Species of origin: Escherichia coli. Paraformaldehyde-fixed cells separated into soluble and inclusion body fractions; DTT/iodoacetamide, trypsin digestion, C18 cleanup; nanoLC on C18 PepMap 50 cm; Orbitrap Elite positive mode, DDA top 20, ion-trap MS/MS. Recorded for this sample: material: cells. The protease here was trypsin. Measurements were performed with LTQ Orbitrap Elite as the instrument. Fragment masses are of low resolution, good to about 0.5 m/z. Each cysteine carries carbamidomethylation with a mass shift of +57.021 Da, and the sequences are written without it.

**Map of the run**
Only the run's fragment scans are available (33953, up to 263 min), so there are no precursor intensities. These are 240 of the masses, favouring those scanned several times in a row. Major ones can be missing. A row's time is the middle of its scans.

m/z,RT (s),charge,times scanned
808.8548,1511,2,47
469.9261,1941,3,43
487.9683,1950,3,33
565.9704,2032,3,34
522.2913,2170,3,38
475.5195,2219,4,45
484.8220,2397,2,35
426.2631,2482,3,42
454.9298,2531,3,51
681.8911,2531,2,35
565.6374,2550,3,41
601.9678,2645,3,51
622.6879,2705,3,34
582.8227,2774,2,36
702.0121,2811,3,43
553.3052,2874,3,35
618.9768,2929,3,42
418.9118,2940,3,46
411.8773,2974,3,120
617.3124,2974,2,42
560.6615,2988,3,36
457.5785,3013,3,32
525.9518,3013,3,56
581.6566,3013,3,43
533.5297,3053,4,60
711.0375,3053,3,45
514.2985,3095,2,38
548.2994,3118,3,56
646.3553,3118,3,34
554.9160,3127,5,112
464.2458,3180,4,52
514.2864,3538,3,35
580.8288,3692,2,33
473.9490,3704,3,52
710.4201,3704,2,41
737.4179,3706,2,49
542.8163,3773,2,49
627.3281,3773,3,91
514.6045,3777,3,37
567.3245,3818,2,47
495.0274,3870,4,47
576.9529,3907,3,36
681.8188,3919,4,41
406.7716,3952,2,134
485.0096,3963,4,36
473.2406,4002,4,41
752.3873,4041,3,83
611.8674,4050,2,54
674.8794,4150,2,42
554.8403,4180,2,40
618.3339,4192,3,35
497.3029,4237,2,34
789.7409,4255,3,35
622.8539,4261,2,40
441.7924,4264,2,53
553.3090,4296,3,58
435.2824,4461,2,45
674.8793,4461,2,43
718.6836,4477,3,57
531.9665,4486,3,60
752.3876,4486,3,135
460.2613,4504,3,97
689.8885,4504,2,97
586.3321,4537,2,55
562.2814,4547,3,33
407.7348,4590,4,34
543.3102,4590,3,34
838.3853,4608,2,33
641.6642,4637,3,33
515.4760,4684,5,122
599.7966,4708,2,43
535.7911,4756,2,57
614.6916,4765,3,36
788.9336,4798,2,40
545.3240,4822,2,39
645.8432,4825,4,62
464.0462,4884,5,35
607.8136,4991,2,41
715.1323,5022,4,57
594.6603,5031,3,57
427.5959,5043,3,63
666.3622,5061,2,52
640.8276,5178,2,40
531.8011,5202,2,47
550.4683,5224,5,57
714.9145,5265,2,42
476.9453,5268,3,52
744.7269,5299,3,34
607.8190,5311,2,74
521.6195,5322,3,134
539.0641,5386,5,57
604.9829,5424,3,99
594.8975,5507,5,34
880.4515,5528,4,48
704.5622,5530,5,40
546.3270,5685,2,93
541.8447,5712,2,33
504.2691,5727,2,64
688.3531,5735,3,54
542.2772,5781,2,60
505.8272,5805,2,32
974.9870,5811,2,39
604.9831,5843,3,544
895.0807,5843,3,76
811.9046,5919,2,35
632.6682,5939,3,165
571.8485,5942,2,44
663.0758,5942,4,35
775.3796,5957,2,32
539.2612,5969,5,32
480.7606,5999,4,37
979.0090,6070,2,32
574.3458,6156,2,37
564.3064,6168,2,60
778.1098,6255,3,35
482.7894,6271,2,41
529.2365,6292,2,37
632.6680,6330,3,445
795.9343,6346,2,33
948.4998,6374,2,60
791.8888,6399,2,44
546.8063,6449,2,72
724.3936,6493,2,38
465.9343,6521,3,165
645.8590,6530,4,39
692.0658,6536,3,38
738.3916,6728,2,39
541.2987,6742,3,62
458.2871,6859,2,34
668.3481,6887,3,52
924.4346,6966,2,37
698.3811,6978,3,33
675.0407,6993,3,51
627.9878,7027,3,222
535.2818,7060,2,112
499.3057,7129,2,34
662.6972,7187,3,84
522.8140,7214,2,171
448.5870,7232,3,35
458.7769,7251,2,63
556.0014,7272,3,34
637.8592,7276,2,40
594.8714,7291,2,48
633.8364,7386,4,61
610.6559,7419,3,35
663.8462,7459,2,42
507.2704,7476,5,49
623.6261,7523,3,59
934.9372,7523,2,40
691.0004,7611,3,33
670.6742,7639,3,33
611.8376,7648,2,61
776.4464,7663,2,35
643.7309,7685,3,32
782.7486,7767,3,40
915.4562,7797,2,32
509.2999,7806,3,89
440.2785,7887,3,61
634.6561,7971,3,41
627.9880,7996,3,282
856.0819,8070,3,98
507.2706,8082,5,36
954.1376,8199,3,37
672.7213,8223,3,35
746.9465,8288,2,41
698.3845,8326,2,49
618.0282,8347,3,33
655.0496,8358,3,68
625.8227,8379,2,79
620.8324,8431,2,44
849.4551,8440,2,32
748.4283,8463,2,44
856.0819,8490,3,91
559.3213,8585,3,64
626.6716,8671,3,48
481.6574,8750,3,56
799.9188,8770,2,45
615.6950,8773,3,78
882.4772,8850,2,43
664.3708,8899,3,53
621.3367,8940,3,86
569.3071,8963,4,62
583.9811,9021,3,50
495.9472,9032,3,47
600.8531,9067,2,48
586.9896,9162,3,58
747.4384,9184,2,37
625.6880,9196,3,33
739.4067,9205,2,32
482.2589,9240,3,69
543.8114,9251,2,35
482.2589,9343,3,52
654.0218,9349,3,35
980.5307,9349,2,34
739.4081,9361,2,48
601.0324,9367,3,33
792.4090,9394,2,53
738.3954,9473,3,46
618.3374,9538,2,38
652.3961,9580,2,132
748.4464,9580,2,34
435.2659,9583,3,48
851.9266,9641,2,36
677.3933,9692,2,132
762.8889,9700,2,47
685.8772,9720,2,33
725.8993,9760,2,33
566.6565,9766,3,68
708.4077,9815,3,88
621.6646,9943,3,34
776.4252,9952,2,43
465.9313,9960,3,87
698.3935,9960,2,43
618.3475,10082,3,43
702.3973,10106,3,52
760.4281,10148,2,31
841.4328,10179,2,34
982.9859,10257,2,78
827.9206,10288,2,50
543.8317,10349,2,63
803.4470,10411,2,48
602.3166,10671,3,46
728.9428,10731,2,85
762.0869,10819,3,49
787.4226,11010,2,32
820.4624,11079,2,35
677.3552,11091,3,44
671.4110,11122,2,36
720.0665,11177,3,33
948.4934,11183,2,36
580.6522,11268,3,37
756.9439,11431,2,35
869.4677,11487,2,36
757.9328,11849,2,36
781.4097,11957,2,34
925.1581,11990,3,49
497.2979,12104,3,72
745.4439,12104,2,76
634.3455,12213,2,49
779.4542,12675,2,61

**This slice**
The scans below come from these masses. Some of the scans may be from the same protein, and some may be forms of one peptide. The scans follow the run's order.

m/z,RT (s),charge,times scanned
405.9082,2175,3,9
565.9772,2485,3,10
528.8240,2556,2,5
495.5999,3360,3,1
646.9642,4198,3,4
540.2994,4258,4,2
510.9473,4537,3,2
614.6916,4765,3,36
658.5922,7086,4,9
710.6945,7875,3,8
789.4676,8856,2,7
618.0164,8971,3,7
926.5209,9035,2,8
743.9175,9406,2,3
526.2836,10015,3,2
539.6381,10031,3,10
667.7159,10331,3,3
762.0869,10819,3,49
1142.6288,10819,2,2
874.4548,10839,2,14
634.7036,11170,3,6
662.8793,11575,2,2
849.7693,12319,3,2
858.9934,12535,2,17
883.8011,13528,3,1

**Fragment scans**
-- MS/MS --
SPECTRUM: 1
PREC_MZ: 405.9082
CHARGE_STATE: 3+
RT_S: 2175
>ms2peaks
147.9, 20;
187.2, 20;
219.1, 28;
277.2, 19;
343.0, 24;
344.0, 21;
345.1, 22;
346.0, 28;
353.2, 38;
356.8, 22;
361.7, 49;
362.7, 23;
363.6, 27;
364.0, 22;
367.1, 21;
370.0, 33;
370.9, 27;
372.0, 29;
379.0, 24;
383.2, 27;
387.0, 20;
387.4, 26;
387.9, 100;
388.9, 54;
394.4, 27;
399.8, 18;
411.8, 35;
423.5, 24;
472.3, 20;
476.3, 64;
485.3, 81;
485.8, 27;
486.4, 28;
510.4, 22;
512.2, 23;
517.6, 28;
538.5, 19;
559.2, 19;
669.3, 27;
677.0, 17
Best hit: FLTLHKLSEK (confidence 0.90)
From: DUF262 domain-containing protein (Z5950, A0A9Q6ZVW8)
Fragment matches:
361.7	b6-H2O++
476.3	y4+

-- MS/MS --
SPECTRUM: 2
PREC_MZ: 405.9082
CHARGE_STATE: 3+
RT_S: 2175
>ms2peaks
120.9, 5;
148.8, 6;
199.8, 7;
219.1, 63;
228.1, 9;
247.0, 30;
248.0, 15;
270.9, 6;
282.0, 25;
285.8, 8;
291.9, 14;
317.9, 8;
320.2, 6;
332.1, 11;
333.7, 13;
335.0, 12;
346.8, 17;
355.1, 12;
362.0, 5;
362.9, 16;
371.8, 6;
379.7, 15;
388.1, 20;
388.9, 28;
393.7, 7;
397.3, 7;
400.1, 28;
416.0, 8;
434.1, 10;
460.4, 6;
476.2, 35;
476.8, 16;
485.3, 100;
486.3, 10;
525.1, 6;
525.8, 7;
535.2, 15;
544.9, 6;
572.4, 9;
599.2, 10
Best hit: FLTLHKLSEK (confidence 0.90)
From: DUF262 domain-containing protein (Z5950, A0A9Q6ZVW8)
Fragment matches:
400.1	p-H2O+++
476.2	y4+
525.8	y9-H2O++
535.2	y9++ or b9++

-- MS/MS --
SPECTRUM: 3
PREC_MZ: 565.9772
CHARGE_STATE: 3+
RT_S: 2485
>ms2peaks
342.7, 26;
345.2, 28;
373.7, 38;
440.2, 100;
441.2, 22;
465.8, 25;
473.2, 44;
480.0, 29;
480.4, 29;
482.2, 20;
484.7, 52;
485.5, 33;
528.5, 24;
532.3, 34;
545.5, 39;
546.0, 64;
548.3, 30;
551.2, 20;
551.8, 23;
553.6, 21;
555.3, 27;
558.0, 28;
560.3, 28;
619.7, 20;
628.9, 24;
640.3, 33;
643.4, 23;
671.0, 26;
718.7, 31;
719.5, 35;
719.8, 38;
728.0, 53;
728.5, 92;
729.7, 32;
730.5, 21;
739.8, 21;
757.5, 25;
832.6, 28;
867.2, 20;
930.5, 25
Best hit: IKPYLLNNGQN[Deamidated]PPAR (confidence 0.30); or IKPYLLNN[Deamidated]GQNPPAR (confidence 0.25)
From: Succinate dehydrogenase iron-sulfur subunit (sdhB, P07014), if the peptide is right
Fragment matches for the leading candidate:
440.2	y4+
441.2	y4+ M+1
484.7	y9++
528.5	y14+++
555.3	y5+
560.3	p-H2O+++
628.9	b11++
728.0	y13++
728.5	b6+
729.7	b6+ M+1

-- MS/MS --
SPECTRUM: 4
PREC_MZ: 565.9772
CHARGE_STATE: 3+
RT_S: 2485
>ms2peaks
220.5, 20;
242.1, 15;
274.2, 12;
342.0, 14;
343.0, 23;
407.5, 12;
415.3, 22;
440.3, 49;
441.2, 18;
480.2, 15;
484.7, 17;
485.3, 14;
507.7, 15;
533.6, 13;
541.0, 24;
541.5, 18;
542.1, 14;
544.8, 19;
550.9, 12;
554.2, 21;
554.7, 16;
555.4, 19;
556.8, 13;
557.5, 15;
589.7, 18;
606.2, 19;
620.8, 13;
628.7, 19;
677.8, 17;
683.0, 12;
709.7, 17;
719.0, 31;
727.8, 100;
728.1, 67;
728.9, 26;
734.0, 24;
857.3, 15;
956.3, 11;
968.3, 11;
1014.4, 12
Best hit: IKPYLLNN[Deamidated]GQNPPAR (confidence 0.60); or IKPYLLNNGQN[Deamidated]PPAR (confidence 0.15); or IKPYLLN[Deamidated]NGQNPPAR (confidence 0.10); or IKPYLLNNGQ[Deamidated]NPPAR (confidence 0.10)
From: Succinate dehydrogenase iron-sulfur subunit (sdhB, P07014)
Fragment matches for the leading candidate:
242.1	b2+
343.0	y3+
440.3	y4+
441.2	y4+ M+1
484.7	y9++
507.7	b9++
541.5	y10++
554.2	y5+
628.7	b11++
677.8	b12++
727.8	y13++
968.3	y9+
1014.4	b9+

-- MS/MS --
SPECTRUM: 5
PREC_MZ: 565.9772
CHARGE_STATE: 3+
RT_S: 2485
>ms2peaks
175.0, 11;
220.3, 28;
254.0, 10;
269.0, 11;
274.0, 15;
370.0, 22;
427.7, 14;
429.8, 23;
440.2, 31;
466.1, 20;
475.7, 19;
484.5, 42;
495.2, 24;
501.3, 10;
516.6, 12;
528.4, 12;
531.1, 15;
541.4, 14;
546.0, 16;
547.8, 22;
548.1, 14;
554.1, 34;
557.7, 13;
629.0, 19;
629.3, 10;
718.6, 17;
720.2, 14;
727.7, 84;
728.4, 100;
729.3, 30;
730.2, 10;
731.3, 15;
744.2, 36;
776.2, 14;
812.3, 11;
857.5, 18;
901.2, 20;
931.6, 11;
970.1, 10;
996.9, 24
Best hit: IKPYLLNN[Deamidated]GQNPPAR (confidence 0.85); or IKPYLLNNGQ[Deamidated]NPPAR (confidence 0.05); or IKPYLLN[Deamidated]NGQNPPAR (confidence 0.05)
From: Succinate dehydrogenase iron-sulfur subunit (sdhB, P07014)
Fragment matches for the leading candidate:
175.0	y1+
370.0	y7++
427.7	y8++
440.2	y4+
484.5	y9++
528.4	y14+++
541.4	y10++
554.1	y5+
629.0	b11++
727.7	y13++
728.4	b6+
729.3	b6+ M+1

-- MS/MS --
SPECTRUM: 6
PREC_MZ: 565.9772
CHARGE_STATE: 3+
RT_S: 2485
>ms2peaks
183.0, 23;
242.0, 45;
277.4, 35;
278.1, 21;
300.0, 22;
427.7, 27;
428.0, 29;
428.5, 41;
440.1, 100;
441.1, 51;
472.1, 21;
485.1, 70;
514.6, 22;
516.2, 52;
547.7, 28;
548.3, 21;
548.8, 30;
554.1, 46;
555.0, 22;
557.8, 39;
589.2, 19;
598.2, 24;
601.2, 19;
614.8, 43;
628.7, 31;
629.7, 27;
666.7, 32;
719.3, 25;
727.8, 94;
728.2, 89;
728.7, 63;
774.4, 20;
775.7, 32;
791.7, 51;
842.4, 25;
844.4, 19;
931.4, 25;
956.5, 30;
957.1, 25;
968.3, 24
Same precursor as scan 5 and at about the same time. Shared peaks include scan 5's b11++, y4+, y5+, y8++ and y13++.
Best hit: IKPYLLNN[Deamidated]GQNPPAR (confidence 0.55); or IKPYLLNNGQN[Deamidated]PPAR (confidence 0.20); or IKPYLLNNGQ[Deamidated]NPPAR (confidence 0.15)
From: Succinate dehydrogenase iron-sulfur subunit (sdhB, P07014)
Fragment matches for the leading candidate:
242.0	b2+
428.0	y8++
440.1	y4+
485.1	y9++
554.1	y5+
555.0	y5+ M+1
598.2	b5-NH3+ or y11++
628.7	b11++
727.8	y13++
791.7	y14++
842.4	b7+
968.3	y9+

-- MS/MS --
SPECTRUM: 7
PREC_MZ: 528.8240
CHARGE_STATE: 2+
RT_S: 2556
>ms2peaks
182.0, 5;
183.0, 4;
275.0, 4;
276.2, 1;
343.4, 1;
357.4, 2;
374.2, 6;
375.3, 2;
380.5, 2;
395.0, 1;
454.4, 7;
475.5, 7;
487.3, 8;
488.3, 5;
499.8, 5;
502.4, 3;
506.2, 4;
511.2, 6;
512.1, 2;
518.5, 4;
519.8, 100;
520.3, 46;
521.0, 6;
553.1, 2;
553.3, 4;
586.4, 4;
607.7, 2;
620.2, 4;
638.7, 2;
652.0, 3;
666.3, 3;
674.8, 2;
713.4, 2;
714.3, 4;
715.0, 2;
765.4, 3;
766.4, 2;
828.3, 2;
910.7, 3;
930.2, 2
Best hit: QTIQVIVGAK (confidence 0.99)
From: PTS system N-acetylglucosamine-specific EIICBA component (nagE, P09323)
Fragment matches:
275.0	y3+
374.2	y4+
375.3	y4+ M+1
454.4	b4-NH3+
487.3	y5+
519.8	p-H2O++
553.3	b5-NH3+
586.4	y6+
666.3	b6-NH3+
714.3	y7+
765.4	b7-NH3+

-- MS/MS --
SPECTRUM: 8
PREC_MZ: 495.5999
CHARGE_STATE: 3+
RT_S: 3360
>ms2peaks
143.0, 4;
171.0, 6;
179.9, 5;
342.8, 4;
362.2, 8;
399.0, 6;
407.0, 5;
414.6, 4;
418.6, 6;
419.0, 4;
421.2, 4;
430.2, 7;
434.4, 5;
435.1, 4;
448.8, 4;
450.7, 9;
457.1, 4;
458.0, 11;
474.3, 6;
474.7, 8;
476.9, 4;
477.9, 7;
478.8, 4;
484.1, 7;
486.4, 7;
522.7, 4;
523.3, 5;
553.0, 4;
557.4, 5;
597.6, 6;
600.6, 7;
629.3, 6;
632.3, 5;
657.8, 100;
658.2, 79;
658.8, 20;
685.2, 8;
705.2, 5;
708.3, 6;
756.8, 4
Best hit: AVGGQITLHAFDAGK (confidence 0.90)
From: Lipophilic envelope-spanning tunnel protein B (letB, P76272)
Fragment matches:
171.0	b2+
362.2	b8-H2O++ or b8-NH3++
474.7	b10++
629.3	y12++
657.8	y13++

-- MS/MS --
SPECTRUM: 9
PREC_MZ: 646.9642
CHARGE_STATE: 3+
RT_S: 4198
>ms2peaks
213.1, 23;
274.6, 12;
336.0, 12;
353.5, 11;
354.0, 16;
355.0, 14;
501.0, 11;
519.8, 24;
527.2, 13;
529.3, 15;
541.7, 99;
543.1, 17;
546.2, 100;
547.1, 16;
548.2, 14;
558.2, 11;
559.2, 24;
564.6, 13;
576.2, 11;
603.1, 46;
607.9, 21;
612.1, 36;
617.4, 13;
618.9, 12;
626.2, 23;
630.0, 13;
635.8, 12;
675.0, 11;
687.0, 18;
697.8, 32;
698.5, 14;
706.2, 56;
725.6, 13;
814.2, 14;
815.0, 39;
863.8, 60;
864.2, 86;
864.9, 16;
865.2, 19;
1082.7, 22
Best hit: VLVYHISGCGFCPNCR (confidence 0.90)
From: Uncharacterized zinc-type alcohol dehydrogenase-like protein YphC (yphC, P77360)
Fragment matches:
213.1	b2+
546.2	y4+
547.1	y4+ M+1
564.6	y9++
607.9	y10++
612.1	b5+
617.4	b11++
697.8	b12++
706.2	y5+
814.2	y13++
864.2	y14++

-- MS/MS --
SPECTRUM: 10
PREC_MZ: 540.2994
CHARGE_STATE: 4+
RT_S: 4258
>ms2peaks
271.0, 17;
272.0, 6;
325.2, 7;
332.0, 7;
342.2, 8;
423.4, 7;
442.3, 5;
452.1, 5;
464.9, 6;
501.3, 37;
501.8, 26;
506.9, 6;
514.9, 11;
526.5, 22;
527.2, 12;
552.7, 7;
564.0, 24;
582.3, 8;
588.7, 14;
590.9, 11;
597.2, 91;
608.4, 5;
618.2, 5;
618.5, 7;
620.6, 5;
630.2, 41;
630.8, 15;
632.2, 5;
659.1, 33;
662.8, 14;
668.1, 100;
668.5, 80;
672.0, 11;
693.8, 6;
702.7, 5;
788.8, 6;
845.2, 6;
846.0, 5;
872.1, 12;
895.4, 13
Best hit: GVNVVLTTGRPYAGVHNYLK (confidence 0.90)
From: Sugar phosphatase YidA (yidA, P0A8Y5)
Fragment matches:
271.0	b3+
423.4	y3+
452.1	b5-NH3+
526.5	y14+++
564.0	y15+++
582.3	b6+
597.2	y16+++
630.2	y17+++
659.1	y11++
668.1	y18+++
788.8	y14++
895.4	y16++

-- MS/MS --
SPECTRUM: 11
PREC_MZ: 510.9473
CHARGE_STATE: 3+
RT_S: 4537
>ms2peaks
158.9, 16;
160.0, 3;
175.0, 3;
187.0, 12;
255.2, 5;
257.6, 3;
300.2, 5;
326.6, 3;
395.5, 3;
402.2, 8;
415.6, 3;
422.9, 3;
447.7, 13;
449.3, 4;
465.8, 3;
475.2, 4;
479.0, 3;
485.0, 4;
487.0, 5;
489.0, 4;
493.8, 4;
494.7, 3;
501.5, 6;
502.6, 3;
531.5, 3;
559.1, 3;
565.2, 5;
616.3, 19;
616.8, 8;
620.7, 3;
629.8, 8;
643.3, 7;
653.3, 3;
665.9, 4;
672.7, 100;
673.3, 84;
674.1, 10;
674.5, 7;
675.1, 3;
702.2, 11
Best hit: SVLDKPGFGVELNR (confidence 0.99)
From: L-rhamnonate dehydratase (rhmD, Q8XE07)
Fragment matches:
158.9	a2+
175.0	y1+
187.0	b2+
300.2	b3+
402.2	y3+
422.9	b8++
616.3	y11++
672.7	y12++

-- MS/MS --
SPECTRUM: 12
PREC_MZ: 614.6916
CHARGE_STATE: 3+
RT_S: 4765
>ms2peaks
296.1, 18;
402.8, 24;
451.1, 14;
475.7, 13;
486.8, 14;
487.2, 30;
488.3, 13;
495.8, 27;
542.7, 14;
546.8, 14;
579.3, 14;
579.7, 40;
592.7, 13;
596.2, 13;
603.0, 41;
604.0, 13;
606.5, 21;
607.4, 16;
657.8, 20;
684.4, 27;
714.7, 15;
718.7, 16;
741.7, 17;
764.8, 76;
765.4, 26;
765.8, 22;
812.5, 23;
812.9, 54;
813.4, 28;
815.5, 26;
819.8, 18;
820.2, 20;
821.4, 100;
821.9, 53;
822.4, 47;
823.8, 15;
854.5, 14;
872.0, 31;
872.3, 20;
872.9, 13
Best hit: VTLTLRPAPANTGVIYR (confidence 0.99)
From: UDP-3-O-acyl-N-acetylglucosamine deacetylase (lpxC, P0A727)
Fragment matches:
296.1	b3-H2O+
451.1	y3+
475.7	b9++
495.8	y9++
579.7	y11++
657.8	y12++
684.4	b6+
714.7	y13++
764.8	y14++
821.4	y15++
872.0	y16++

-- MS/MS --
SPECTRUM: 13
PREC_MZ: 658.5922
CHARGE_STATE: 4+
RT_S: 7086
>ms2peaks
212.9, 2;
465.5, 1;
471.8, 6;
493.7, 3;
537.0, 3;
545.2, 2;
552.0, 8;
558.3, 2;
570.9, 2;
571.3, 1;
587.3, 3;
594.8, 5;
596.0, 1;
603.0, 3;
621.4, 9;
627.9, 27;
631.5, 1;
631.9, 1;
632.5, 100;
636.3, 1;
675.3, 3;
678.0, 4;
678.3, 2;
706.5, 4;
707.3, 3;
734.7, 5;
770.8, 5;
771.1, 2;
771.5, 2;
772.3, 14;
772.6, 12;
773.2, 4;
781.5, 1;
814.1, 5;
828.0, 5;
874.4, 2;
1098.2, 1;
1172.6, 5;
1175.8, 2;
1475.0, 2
Best hit: GSDLVVTAIAEGRKAADGIM[Oxidation]NWLEV (confidence 0.60)
From: Glutamate synthase [NADPH] small chain (gltD, P09832), if the peptide is right
Fragment matches:
571.3	b6+
770.8	b16++
828.0	b17++

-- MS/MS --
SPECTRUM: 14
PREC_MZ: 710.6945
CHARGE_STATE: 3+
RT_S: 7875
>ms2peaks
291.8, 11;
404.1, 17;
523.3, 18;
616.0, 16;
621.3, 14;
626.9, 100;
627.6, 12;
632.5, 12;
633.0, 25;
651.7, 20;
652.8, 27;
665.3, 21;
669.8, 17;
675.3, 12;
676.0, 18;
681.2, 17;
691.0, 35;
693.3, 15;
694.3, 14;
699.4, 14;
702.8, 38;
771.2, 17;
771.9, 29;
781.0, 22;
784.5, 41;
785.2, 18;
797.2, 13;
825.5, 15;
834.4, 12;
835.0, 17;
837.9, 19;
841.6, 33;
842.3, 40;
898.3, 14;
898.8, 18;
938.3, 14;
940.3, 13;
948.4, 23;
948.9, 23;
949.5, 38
Best hit: AYTLNYTCPTFIDKPGIR (confidence 0.90)
From: DNA mismatch repair protein MutS (mutS, Q9S6P8)
Fragment matches:
652.8	y11++
702.8	y12++
771.9	b13-H2O++
781.0	b13++
784.5	y13++
841.6	y14++
898.3	y15++
948.4	y16++

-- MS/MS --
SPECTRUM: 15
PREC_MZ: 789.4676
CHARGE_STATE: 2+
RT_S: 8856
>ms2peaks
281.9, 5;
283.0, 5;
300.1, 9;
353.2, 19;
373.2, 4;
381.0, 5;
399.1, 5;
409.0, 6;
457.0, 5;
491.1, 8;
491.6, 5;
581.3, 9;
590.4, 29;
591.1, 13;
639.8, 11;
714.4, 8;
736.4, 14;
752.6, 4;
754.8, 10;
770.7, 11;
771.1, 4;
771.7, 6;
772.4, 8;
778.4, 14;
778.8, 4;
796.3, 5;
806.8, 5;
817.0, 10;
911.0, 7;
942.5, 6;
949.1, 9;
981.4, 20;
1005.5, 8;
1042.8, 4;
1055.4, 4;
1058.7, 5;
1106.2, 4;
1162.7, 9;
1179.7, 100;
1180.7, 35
Best hit: EVAVPTPGINQVLIK (confidence 0.90)
From: Uncharacterized zinc-type alcohol dehydrogenase-like protein YphC (yphC, P77360)
Fragment matches:
281.9	b3-H2O+
283.0	b3-NH3+
300.1	b3+
373.2	y3+
381.0	b4-H2O+
399.1	b4+
491.1	y9++
581.3	y11-H2O++
590.4	y11++
639.8	y12++
714.4	y6+
981.4	y9+
1162.7	y11-NH3+
1179.7	y11+
1180.7	y11+ M+1

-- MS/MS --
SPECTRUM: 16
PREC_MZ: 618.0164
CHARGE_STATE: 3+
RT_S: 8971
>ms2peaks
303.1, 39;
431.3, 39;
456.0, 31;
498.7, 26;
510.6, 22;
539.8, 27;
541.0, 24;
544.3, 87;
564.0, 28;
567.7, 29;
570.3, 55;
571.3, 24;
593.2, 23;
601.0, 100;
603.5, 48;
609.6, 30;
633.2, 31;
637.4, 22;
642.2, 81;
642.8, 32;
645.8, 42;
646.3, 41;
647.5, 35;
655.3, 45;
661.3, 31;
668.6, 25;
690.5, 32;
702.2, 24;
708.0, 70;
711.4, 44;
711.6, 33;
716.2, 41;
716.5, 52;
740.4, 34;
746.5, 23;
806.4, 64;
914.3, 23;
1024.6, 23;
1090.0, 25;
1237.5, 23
Best hit: LTQLNPDIQLTALQQR (confidence 0.99)
From: Sulfur carrier protein ThiS adenylyltransferase (thiF, P30138)
Fragment matches:
303.1	y2+
431.3	y3+
544.3	y4+
570.3	b5+
571.3	b5+ M+1
593.2	y10++
642.2	y11++
655.3	b12++
711.4	b13++
716.5	y6+
746.5	y13-H2O++
1237.5	b11+

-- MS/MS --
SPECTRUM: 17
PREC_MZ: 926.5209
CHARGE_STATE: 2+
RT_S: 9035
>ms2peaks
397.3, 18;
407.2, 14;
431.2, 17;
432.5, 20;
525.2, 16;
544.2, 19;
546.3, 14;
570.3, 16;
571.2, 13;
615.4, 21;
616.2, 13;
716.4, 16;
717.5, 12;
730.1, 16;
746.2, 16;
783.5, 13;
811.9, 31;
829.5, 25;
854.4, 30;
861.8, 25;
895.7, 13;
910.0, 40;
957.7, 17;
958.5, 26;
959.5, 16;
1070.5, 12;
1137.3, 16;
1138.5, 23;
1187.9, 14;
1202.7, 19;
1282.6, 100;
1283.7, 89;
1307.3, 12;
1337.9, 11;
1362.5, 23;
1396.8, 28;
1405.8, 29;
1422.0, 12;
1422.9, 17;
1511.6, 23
Same neutral mass as scan 16, in a different charge state. Recurring here: that scan's b5+, y3+, y4+ and y6+.
Best hit: LTQLNPDIQLTALQQR (confidence 0.99)
From: Sulfur carrier protein ThiS adenylyltransferase (thiF, P30138)
Fragment matches:
431.2	y3+
544.2	y4+
570.3	b5+
615.4	y5+
716.4	y6+
829.5	y7+
895.7	b8+
957.7	y8+
1070.5	y9+
1282.6	y11+
1283.7	y11+ M+1
1396.8	y12+
1422.0	b13+

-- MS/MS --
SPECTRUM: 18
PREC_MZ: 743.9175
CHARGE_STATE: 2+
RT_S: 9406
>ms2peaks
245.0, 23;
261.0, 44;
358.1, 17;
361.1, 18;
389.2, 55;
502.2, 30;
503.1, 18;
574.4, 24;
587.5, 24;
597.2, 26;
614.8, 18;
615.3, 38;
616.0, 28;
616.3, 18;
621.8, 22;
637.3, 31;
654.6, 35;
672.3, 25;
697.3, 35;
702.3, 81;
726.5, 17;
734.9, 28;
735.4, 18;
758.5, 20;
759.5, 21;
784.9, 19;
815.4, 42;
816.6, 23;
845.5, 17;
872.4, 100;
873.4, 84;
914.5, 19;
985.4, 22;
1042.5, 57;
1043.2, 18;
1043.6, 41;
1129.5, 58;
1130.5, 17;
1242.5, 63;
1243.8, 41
Best hit: PFISGIGIEALQNK (confidence 0.99)
From: PTS system galactitol-specific EIIB component (gatB, P37188)
Fragment matches:
245.0	b2+
261.0	y2+
358.1	b3+
389.2	y3+
502.2	b5+ or y4+
597.2	b6-H2O+
615.3	b6+
621.8	y12++
672.3	b7+
702.3	y6+
734.9	p-H2O++
815.4	y7+
872.4	y8+
914.5	b9+
985.4	b10+ or y9+
1042.5	y10+
1129.5	y11+
1130.5	y11+ M+1
1242.5	y12+

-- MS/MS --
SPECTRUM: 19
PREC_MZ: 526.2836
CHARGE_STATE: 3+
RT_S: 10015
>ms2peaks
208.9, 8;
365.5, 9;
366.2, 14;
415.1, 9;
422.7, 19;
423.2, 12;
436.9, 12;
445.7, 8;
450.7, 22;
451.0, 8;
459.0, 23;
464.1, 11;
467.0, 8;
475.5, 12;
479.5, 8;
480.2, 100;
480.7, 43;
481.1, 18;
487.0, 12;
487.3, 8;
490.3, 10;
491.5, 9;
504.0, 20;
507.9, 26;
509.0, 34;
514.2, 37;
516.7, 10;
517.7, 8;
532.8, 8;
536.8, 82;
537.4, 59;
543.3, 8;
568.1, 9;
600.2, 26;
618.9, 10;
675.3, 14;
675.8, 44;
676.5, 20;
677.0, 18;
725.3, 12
Best hit: EPDYLDIPAFLRK (confidence 0.99)
From: Cell division protein FtsZ (ftsZ, P0A9A8)
Fragment matches:
366.2	y6++
422.7	y7++
480.2	y8++
487.3	b4-H2O+
507.9	b9++
536.8	y9++
600.2	b5-H2O+
675.8	y11++

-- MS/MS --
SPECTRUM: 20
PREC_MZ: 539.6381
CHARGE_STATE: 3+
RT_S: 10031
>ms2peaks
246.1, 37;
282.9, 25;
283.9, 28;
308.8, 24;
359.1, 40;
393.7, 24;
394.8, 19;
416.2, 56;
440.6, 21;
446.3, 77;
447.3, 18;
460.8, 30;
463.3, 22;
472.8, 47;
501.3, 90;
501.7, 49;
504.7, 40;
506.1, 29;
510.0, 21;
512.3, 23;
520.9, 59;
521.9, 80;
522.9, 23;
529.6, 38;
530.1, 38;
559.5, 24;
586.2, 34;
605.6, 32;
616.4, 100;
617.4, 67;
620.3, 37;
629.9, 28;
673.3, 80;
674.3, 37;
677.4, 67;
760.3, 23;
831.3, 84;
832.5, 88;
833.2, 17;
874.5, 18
Best hit: LADYPTVAIGGISLAR (confidence 0.99)
From: Thiamine-phosphate synthase (thiE, P30137)
Fragment matches:
246.1	y2+
308.8	y6++
359.1	y3+
393.7	y8++
416.2	b8++
446.3	y4+
447.3	y4+ M+1
463.3	b4+
472.8	b9++
501.3	b10++
530.1	b11++
559.5	y5+
586.2	b12++
616.4	y6+
629.9	b13++
673.3	y7+
674.3	y7+ M+1
760.3	b7+
831.3	b8+

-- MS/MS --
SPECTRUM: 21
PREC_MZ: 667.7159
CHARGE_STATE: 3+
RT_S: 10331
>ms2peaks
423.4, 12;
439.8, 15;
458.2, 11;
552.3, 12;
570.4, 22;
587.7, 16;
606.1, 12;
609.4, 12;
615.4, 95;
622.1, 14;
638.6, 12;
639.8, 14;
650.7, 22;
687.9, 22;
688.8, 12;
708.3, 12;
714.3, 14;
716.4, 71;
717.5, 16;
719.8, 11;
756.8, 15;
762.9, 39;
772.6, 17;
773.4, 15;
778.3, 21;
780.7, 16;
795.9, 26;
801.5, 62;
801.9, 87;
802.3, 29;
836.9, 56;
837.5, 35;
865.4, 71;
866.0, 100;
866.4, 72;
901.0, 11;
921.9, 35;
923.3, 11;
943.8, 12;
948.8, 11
Best hit: SAIGAGLGSLVGAGIGALSSSKK (confidence 0.90)
From: Probable lipoprotein YiaD (yiaD, P37665)
Fragment matches:
552.3	b7-H2O+
570.4	b7+
615.4	y21+++
687.9	y15++
714.3	b9+
716.4	y16++
801.9	y18++
836.9	y19++
866.0	y20++
921.9	y21++

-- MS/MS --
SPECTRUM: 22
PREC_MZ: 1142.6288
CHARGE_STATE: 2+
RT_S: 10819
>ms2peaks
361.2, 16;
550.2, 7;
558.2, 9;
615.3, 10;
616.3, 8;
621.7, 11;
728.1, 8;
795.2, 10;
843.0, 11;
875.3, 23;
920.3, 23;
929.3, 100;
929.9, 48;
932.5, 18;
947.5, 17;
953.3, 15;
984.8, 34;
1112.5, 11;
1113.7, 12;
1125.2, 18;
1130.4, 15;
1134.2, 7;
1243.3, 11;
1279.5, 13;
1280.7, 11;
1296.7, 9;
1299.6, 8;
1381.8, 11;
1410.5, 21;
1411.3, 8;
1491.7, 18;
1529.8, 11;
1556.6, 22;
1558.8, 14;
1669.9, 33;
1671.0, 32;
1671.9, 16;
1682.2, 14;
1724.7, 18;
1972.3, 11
Best hit: AGLADPNRPIGSFLFLGPTGVGK (confidence 0.90)
From: Chaperone protein ClpB (clpB, P63285)
Fragment matches:
558.2	y6+
615.3	y7+
728.1	y8+
795.2	b8+
875.3	y9+ or b9-NH3+
929.3	y18++
1279.5	y13+ or b13-NH3+
1296.7	b13+
1556.6	b15+
1669.9	b16+
1671.0	b16+ M+1

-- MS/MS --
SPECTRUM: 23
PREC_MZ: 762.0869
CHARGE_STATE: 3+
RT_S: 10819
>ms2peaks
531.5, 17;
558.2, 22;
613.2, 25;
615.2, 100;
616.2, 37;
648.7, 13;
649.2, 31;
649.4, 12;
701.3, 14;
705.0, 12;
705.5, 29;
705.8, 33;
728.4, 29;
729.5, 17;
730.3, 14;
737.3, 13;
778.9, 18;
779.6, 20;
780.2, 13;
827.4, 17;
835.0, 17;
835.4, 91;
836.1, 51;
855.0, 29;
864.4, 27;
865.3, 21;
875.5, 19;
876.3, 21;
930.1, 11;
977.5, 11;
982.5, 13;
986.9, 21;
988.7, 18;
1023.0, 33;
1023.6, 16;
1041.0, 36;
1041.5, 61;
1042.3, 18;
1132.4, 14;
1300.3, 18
The same neutral mass as scan 22, at another charge and at about the same time. The peaks in common include that scan's y6+, y7+ and y8+.
Best hit: AGLADPNRPIGSFLFLGPTGVGK (confidence 0.90)
From: Chaperone protein ClpB (clpB, P63285)
Fragment matches:
558.2	y6+
615.2	y7+
616.2	y7+ M+1
649.2	b13++
705.8	b14++
728.4	y8+
729.5	y8+ M+1
778.9	b15++
835.4	b16++
855.0	b17-H2O++
864.4	b17++ or a9+
875.5	y9+
977.5	a10+ or y19-H2O++
982.5	b20-H2O++
986.9	y19++
988.7	y10+
1041.5	b21++

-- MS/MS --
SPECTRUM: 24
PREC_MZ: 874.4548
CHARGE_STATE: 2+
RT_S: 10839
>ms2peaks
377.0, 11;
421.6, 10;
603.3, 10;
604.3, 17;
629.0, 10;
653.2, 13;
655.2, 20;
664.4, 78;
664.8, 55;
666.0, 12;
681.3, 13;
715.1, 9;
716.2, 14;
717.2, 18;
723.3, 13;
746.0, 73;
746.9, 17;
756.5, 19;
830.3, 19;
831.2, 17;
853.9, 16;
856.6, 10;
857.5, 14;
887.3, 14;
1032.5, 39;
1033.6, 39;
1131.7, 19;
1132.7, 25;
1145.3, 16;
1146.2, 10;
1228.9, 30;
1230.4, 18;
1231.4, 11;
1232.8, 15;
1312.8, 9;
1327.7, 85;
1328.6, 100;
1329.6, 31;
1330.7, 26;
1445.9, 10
Best hit: SGLYPVVDSVQWIER (confidence 0.99)
From: Thiamine-phosphate synthase (thiE, P30137)
Fragment matches:
603.3	y4+
664.4	y11++
716.2	b7+
746.0	y12++
830.3	y6+
1032.5	y8+
1131.7	y9+
1145.3	b11+
1146.2	b11+ M+1
1230.4	y10+
1231.4	y10+ M+1
1327.7	y11+

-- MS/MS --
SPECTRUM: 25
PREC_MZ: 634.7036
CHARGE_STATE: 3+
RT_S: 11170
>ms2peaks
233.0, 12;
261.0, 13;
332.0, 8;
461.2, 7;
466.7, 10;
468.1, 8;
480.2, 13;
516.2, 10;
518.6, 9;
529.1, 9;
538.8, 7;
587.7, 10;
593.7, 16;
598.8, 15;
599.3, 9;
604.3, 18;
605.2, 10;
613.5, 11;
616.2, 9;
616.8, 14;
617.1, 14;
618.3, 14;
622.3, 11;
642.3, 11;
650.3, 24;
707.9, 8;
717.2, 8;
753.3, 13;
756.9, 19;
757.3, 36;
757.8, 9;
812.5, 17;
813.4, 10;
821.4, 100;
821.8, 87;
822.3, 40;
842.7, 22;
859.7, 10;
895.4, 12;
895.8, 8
Best hit: LFEVEVEVVNTLVVKGK (confidence 0.99)
From: Large ribosomal subunit protein uL23 (rplW, P0ADZ2)
Fragment matches:
261.0	b2+
461.2	a4+
529.1	y10++
593.7	y11++
618.3	b5+
707.9	y13++
757.3	y14++
821.4	y15++
895.4	y16++

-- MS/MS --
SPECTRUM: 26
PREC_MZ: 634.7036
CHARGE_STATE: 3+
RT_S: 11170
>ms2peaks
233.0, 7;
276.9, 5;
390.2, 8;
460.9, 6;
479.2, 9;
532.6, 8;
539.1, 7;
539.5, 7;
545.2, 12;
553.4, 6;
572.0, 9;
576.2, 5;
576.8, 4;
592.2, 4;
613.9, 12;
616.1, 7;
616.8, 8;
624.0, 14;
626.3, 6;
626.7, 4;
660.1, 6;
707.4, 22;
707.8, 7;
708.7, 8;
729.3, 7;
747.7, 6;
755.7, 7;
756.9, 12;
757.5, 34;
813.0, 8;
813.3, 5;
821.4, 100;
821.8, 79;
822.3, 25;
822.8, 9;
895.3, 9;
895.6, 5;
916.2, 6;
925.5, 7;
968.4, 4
Same precursor as scan 25 and at about the same time. The peaks in common include scan 25's y14++, y15++ and y16++.
Best hit: LFEVEVEVVNTLVVKGK (confidence 0.90)
From: Large ribosomal subunit protein uL23 (rplW, P0ADZ2)
Fragment matches:
390.2	b3+
479.2	y9++
707.4	y13++
757.5	y14++
821.4	y15++
895.3	y16++

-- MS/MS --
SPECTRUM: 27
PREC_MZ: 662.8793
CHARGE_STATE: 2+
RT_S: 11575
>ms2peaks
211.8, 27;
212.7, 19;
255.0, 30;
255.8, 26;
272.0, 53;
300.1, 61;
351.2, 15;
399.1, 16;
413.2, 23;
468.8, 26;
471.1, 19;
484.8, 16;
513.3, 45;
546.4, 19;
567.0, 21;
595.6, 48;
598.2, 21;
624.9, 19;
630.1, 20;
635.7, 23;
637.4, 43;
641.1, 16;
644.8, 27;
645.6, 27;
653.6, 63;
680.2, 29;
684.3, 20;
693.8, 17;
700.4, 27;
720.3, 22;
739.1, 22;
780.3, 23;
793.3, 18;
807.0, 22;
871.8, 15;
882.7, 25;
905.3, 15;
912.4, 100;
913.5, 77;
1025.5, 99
Best hit: WLLPDPIETLK (confidence 0.90)
From: Thiazole synthase (thiG, P30139)
Fragment matches:
272.0	a2+
300.1	b2+
351.2	y6++
413.2	b3+
513.3	y9++
653.6	p-H2O++
700.4	y6+
912.4	y8+
1025.5	y9+

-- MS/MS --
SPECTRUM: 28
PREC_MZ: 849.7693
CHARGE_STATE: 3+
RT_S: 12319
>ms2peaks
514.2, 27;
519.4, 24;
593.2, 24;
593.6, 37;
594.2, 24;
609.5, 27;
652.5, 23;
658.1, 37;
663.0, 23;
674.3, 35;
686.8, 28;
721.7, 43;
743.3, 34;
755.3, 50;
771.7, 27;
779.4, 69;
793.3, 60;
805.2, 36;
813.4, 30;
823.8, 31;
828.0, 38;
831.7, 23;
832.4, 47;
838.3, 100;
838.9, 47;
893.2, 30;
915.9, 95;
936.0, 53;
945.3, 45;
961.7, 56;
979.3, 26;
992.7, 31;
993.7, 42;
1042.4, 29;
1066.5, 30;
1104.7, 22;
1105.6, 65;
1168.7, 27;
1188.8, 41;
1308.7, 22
Best hit: NARPGYLEHFWALVNWEFVAK (confidence 0.99)
From: Superoxide dismutase [Fe] (sodB, P0AGD5)
Fragment matches:
519.4	b13+++
593.6	b10++
652.5	b16+++
686.8	b11++
721.7	b12++
755.3	y12++
779.4	y6+
823.8	y13++
828.0	b14++
945.3	y15++
992.7	y8+
1042.4	b17++
1105.6	y9+

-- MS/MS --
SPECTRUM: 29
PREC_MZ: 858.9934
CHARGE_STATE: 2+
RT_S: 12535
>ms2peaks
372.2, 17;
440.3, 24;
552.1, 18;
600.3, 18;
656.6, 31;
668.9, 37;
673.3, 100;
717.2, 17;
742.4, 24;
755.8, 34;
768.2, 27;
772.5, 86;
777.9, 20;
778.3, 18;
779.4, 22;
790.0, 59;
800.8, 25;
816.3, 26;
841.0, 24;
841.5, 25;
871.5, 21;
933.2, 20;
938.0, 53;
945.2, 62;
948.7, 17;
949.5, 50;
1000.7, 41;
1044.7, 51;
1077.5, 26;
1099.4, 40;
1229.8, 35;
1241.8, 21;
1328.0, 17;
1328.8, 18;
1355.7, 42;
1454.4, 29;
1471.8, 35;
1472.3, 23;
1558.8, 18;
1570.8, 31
Best hit: LFEVEVEVVNTLVVK (confidence 0.99)
From: Large ribosomal subunit protein uL23 (rplW, P0ADZ2)
Fragment matches:
372.2	b3-H2O+
440.3	y4-H2O+
600.3	b5-H2O+
673.3	y6+
717.2	b6+
772.5	y7+
871.5	y8+
945.2	b8+
1000.7	y9+
1044.7	b9+
1099.4	y10+
1241.8	b11-H2O+
1328.0	y12+
1328.8	y12+ M+1
1355.7	b12-NH3+
1471.8	b13+
1570.8	b14+

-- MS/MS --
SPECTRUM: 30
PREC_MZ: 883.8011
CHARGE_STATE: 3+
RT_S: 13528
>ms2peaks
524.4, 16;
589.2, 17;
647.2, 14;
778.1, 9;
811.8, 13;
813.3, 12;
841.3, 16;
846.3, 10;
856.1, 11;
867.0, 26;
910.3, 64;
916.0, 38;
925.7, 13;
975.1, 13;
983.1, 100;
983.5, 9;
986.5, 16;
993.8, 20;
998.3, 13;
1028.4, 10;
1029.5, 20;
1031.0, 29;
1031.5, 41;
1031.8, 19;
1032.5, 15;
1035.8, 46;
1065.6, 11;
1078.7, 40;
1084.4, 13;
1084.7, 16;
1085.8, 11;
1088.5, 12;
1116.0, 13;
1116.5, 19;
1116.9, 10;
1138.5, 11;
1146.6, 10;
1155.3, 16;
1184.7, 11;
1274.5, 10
Best hit: AALYGIPLPWIAVEAGWFVAEYGR (confidence 0.90)
From: Cytochrome bd-I ubiquinol oxidase subunit 1 (cydA, P0ABJ9)
Fragment matches:
524.4	y4+
589.2	b6+
811.8	b16++
841.3	y7+
1028.4	b19++
1031.5	y18++
1078.7	y19-H2O++
1084.7	y9+
1085.8	y9+ M+1
1116.5	y20++
1138.5	y10-NH3+
1155.3	y10+

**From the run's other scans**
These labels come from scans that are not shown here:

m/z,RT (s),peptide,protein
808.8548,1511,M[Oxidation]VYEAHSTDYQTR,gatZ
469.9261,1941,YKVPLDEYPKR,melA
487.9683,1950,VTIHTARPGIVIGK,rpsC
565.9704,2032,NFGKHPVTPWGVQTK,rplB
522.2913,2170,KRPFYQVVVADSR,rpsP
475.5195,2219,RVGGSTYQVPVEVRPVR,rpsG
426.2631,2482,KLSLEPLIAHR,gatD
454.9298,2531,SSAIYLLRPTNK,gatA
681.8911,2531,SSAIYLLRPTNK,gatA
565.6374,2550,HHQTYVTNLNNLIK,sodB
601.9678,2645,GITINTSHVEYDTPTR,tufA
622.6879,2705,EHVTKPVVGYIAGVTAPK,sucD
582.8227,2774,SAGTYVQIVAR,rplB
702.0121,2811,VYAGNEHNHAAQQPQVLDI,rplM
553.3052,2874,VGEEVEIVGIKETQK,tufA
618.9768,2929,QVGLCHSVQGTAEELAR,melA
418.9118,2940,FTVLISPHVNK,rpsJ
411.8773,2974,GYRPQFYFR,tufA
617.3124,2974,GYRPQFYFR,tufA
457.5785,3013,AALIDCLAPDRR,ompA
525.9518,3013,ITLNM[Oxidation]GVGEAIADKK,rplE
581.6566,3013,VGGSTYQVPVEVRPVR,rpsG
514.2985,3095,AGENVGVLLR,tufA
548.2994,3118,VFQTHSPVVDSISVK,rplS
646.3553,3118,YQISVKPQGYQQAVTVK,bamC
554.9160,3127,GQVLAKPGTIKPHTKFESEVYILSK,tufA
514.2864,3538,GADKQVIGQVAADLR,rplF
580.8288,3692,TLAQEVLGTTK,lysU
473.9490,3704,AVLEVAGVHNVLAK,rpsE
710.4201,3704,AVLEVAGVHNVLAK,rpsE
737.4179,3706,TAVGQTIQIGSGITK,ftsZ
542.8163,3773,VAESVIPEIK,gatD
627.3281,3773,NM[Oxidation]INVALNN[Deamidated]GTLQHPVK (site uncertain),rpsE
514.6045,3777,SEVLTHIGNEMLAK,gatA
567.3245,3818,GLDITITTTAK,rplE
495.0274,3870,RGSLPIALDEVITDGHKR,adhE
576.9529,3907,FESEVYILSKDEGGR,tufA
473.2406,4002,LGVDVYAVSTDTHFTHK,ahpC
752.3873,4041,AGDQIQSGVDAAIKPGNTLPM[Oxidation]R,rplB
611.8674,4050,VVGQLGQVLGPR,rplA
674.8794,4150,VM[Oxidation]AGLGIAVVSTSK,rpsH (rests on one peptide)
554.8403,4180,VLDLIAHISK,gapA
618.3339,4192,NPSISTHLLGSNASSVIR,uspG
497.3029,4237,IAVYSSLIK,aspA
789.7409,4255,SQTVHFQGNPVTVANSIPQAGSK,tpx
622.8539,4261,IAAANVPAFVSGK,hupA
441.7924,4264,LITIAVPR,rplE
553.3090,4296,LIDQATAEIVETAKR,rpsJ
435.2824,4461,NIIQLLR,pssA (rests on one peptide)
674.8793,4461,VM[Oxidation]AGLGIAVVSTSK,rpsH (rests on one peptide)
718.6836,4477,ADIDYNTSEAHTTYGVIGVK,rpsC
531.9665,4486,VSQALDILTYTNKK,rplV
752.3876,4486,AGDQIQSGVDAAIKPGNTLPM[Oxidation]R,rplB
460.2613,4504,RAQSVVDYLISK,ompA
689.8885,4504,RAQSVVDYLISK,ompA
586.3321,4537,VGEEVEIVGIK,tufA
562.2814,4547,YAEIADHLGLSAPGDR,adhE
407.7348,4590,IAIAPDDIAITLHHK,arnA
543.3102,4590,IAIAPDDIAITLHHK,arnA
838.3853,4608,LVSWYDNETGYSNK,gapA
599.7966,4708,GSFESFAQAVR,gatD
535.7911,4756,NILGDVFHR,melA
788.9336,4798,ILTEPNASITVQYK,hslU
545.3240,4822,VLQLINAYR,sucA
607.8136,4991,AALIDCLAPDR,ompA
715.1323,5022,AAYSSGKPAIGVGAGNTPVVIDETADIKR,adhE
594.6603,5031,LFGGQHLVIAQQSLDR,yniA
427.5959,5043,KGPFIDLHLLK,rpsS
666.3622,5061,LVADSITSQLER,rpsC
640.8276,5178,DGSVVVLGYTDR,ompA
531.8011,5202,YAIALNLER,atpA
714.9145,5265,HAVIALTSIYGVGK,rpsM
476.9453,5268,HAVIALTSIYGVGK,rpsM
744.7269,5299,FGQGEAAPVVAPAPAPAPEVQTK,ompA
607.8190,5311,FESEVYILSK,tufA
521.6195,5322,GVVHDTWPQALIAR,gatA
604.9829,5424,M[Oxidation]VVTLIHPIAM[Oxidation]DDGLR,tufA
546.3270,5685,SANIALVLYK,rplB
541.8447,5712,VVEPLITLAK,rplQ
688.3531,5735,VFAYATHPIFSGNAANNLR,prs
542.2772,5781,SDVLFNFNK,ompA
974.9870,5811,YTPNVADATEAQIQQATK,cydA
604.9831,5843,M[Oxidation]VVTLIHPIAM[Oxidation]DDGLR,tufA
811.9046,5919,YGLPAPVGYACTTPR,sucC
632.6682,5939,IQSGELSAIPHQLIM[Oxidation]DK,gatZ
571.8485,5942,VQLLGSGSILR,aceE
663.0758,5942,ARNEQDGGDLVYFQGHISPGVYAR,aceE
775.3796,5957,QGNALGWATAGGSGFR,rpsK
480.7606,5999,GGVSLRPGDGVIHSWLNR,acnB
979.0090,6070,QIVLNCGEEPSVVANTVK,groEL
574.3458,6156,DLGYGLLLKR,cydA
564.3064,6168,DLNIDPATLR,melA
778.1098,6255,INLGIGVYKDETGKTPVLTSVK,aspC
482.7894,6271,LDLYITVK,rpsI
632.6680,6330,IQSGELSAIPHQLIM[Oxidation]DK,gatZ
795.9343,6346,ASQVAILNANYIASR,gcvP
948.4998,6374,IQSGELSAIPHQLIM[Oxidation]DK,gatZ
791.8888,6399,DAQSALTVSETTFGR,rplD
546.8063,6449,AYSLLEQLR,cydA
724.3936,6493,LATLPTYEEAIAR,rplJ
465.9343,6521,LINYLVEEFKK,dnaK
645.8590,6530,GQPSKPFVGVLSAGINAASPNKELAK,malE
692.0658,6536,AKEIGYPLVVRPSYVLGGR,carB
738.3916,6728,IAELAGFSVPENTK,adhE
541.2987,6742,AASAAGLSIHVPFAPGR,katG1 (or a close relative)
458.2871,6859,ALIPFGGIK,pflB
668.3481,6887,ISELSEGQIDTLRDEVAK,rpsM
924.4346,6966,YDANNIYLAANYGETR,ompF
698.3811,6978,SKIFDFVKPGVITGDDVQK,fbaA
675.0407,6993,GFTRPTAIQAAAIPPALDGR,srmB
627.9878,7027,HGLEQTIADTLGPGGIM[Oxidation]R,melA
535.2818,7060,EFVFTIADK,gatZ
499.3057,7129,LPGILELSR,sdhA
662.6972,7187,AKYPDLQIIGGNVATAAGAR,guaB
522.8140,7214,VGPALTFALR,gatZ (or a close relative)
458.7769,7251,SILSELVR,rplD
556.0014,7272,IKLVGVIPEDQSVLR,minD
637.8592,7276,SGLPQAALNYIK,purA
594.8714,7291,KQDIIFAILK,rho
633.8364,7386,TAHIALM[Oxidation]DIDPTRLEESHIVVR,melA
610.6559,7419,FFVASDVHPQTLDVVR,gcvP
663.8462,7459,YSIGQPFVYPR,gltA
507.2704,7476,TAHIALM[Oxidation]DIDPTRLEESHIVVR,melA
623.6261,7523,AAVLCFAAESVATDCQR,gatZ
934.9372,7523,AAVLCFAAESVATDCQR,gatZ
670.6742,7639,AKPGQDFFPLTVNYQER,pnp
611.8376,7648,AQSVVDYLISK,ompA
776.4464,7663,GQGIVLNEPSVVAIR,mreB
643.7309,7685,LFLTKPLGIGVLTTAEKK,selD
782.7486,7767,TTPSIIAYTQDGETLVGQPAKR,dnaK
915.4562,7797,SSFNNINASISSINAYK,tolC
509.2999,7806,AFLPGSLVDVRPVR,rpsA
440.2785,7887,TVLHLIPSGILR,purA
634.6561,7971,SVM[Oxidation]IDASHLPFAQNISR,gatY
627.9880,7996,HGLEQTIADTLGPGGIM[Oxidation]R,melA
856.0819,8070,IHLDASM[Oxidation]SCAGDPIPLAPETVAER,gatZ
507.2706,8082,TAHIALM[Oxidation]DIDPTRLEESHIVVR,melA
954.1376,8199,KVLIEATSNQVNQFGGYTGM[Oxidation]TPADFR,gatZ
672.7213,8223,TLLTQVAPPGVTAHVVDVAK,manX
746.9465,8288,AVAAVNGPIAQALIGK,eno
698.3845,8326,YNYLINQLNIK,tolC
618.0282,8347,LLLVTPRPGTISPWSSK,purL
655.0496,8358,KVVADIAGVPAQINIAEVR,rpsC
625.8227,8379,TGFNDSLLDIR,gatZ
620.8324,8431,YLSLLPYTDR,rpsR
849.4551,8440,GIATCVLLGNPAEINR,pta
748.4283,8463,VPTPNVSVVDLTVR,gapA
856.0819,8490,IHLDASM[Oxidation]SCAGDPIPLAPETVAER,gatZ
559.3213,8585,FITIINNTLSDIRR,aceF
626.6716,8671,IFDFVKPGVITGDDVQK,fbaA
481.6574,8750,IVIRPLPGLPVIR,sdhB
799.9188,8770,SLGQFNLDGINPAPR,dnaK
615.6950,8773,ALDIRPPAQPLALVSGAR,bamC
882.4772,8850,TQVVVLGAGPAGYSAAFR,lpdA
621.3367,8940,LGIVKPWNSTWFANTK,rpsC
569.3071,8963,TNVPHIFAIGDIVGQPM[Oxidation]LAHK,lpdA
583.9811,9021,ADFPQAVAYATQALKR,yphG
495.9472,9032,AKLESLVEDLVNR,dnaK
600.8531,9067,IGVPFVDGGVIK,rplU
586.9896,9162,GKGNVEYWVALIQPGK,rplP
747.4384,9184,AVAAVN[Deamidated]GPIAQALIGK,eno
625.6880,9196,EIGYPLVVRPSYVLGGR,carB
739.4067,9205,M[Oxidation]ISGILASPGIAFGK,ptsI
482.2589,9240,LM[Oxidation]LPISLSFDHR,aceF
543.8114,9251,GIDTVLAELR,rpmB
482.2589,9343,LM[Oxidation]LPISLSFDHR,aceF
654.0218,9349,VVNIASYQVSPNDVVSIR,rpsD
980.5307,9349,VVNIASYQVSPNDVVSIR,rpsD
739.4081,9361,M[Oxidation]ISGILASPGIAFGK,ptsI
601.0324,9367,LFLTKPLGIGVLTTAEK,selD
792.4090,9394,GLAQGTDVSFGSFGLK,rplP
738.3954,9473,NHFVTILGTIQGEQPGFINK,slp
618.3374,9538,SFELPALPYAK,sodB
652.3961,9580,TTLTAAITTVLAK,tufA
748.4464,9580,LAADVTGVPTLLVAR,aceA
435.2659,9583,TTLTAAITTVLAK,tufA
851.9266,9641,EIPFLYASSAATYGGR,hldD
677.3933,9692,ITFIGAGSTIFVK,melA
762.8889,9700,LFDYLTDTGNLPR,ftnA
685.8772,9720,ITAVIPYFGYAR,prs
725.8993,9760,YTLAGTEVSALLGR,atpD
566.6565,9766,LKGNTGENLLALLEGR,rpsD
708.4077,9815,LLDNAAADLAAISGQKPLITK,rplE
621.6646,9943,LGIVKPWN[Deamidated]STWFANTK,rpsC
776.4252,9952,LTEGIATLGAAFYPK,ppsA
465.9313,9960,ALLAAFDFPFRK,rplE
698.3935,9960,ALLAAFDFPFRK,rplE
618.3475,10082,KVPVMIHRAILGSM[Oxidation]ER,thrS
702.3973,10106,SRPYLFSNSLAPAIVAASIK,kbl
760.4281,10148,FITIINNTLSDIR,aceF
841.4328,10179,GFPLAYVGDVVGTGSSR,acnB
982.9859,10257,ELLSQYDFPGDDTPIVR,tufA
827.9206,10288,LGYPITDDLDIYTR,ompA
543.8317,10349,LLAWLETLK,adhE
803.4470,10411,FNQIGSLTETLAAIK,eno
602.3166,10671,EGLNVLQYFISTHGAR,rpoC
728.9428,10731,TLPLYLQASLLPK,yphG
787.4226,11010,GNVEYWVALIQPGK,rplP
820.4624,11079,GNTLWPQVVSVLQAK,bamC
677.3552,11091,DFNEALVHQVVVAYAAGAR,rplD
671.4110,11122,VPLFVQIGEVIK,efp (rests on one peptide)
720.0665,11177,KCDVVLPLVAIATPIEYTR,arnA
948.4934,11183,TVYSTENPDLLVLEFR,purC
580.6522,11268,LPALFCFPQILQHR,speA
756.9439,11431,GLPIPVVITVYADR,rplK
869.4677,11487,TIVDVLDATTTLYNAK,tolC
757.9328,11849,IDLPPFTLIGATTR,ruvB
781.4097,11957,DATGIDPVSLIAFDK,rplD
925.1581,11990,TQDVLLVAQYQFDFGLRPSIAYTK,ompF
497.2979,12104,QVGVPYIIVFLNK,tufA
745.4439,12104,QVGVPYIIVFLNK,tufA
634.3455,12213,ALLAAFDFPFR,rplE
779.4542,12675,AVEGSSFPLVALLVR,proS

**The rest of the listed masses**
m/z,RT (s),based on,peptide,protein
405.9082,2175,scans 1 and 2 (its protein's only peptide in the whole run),FLTLHKLSEK,DUF262 domain-containing protein (A0A9Q6ZVW8) (rests on one peptide)
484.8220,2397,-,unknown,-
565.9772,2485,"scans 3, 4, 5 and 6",IKPYLLNN[Deamidated]GQNPPAR (site uncertain),sdhB
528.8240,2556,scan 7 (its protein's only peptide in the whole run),QTIQVIVGAK,nagE (rests on one peptide)
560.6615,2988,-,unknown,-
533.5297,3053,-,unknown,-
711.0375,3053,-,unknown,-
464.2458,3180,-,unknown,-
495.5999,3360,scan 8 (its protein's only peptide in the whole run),AVGGQITLHAFDAGK,letB (rests on one peptide)
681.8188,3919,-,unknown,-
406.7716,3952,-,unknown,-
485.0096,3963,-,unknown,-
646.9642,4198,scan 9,VLVYHISGCGFCPNCR,yphC
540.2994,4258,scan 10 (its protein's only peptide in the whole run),GVNVVLTTGRPYAGVHNYLK,yidA (rests on one peptide)
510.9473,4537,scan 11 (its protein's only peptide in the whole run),SVLDKPGFGVELNR,rhmD (rests on one peptide)
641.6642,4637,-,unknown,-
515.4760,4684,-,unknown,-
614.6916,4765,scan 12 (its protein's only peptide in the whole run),VTLTLRPAPANTGVIYR,lpxC (rests on one peptide)
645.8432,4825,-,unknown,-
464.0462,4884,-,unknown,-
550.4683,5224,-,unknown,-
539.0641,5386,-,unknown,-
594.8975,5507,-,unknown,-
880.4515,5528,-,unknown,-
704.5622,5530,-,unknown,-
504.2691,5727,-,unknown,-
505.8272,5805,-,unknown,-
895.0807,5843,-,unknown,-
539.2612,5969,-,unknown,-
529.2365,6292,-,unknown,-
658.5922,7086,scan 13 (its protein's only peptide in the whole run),GSDLVVTAIAEGRKAADGIM[Oxidation]NWLEV (uncertain),"gltD, if the peptide is right (rests on one peptide)"
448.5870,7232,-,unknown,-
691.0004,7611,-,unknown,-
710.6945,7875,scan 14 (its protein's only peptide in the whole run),AYTLNYTCPTFIDKPGIR,mutS (rests on one peptide)
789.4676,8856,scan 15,EVAVPTPGINQVLIK,yphC
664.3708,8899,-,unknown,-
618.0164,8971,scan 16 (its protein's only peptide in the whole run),LTQLNPDIQLTALQQR,thiF (rests on one peptide)
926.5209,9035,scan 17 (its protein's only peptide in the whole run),LTQLNPDIQLTALQQR,thiF (rests on one peptide)
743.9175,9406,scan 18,PFISGIGIEALQNK,gatB
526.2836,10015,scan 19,EPDYLDIPAFLRK,ftsZ
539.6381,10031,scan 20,LADYPTVAIGGISLAR,thiE
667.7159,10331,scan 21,SAIGAGLGSLVGAGIGALSSSKK,yiaD
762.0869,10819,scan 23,AGLADPNRPIGSFLFLGPTGVGK,clpB
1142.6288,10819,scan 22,AGLADPNRPIGSFLFLGPTGVGK,clpB
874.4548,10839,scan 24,SGLYPVVDSVQWIER,thiE
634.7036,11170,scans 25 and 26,LFEVEVEVVNTLVVKGK,rplW
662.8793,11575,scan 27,WLLPDPIETLK,thiG
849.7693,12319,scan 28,NARPGYLEHFWALVNWEFVAK,sodB
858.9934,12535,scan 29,LFEVEVEVVNTLVVK,rplW
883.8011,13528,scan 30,AALYGIPLPWIAVEAGWFVAEYGR,cydA

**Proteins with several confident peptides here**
- Scans 9 and 15: 2 peptides of Uncharacterized zinc-type alcohol dehydrogenase-like protein YphC (yphC, P77360). These scans cover residues 19-33 and 92-107 of its 353 residues.
- Scans 20 and 24: 2 peptides of Thiamine-phosphate synthase (thiE, P30137). These scans cover residues 13-27 and 156-171 of its 211 residues.
- Scans 25, 26 and 29: 2 peptides of Large ribosomal subunit protein uL23 (rplW, P0ADZ2). These scans cover residues 50-66 of its 100 residues.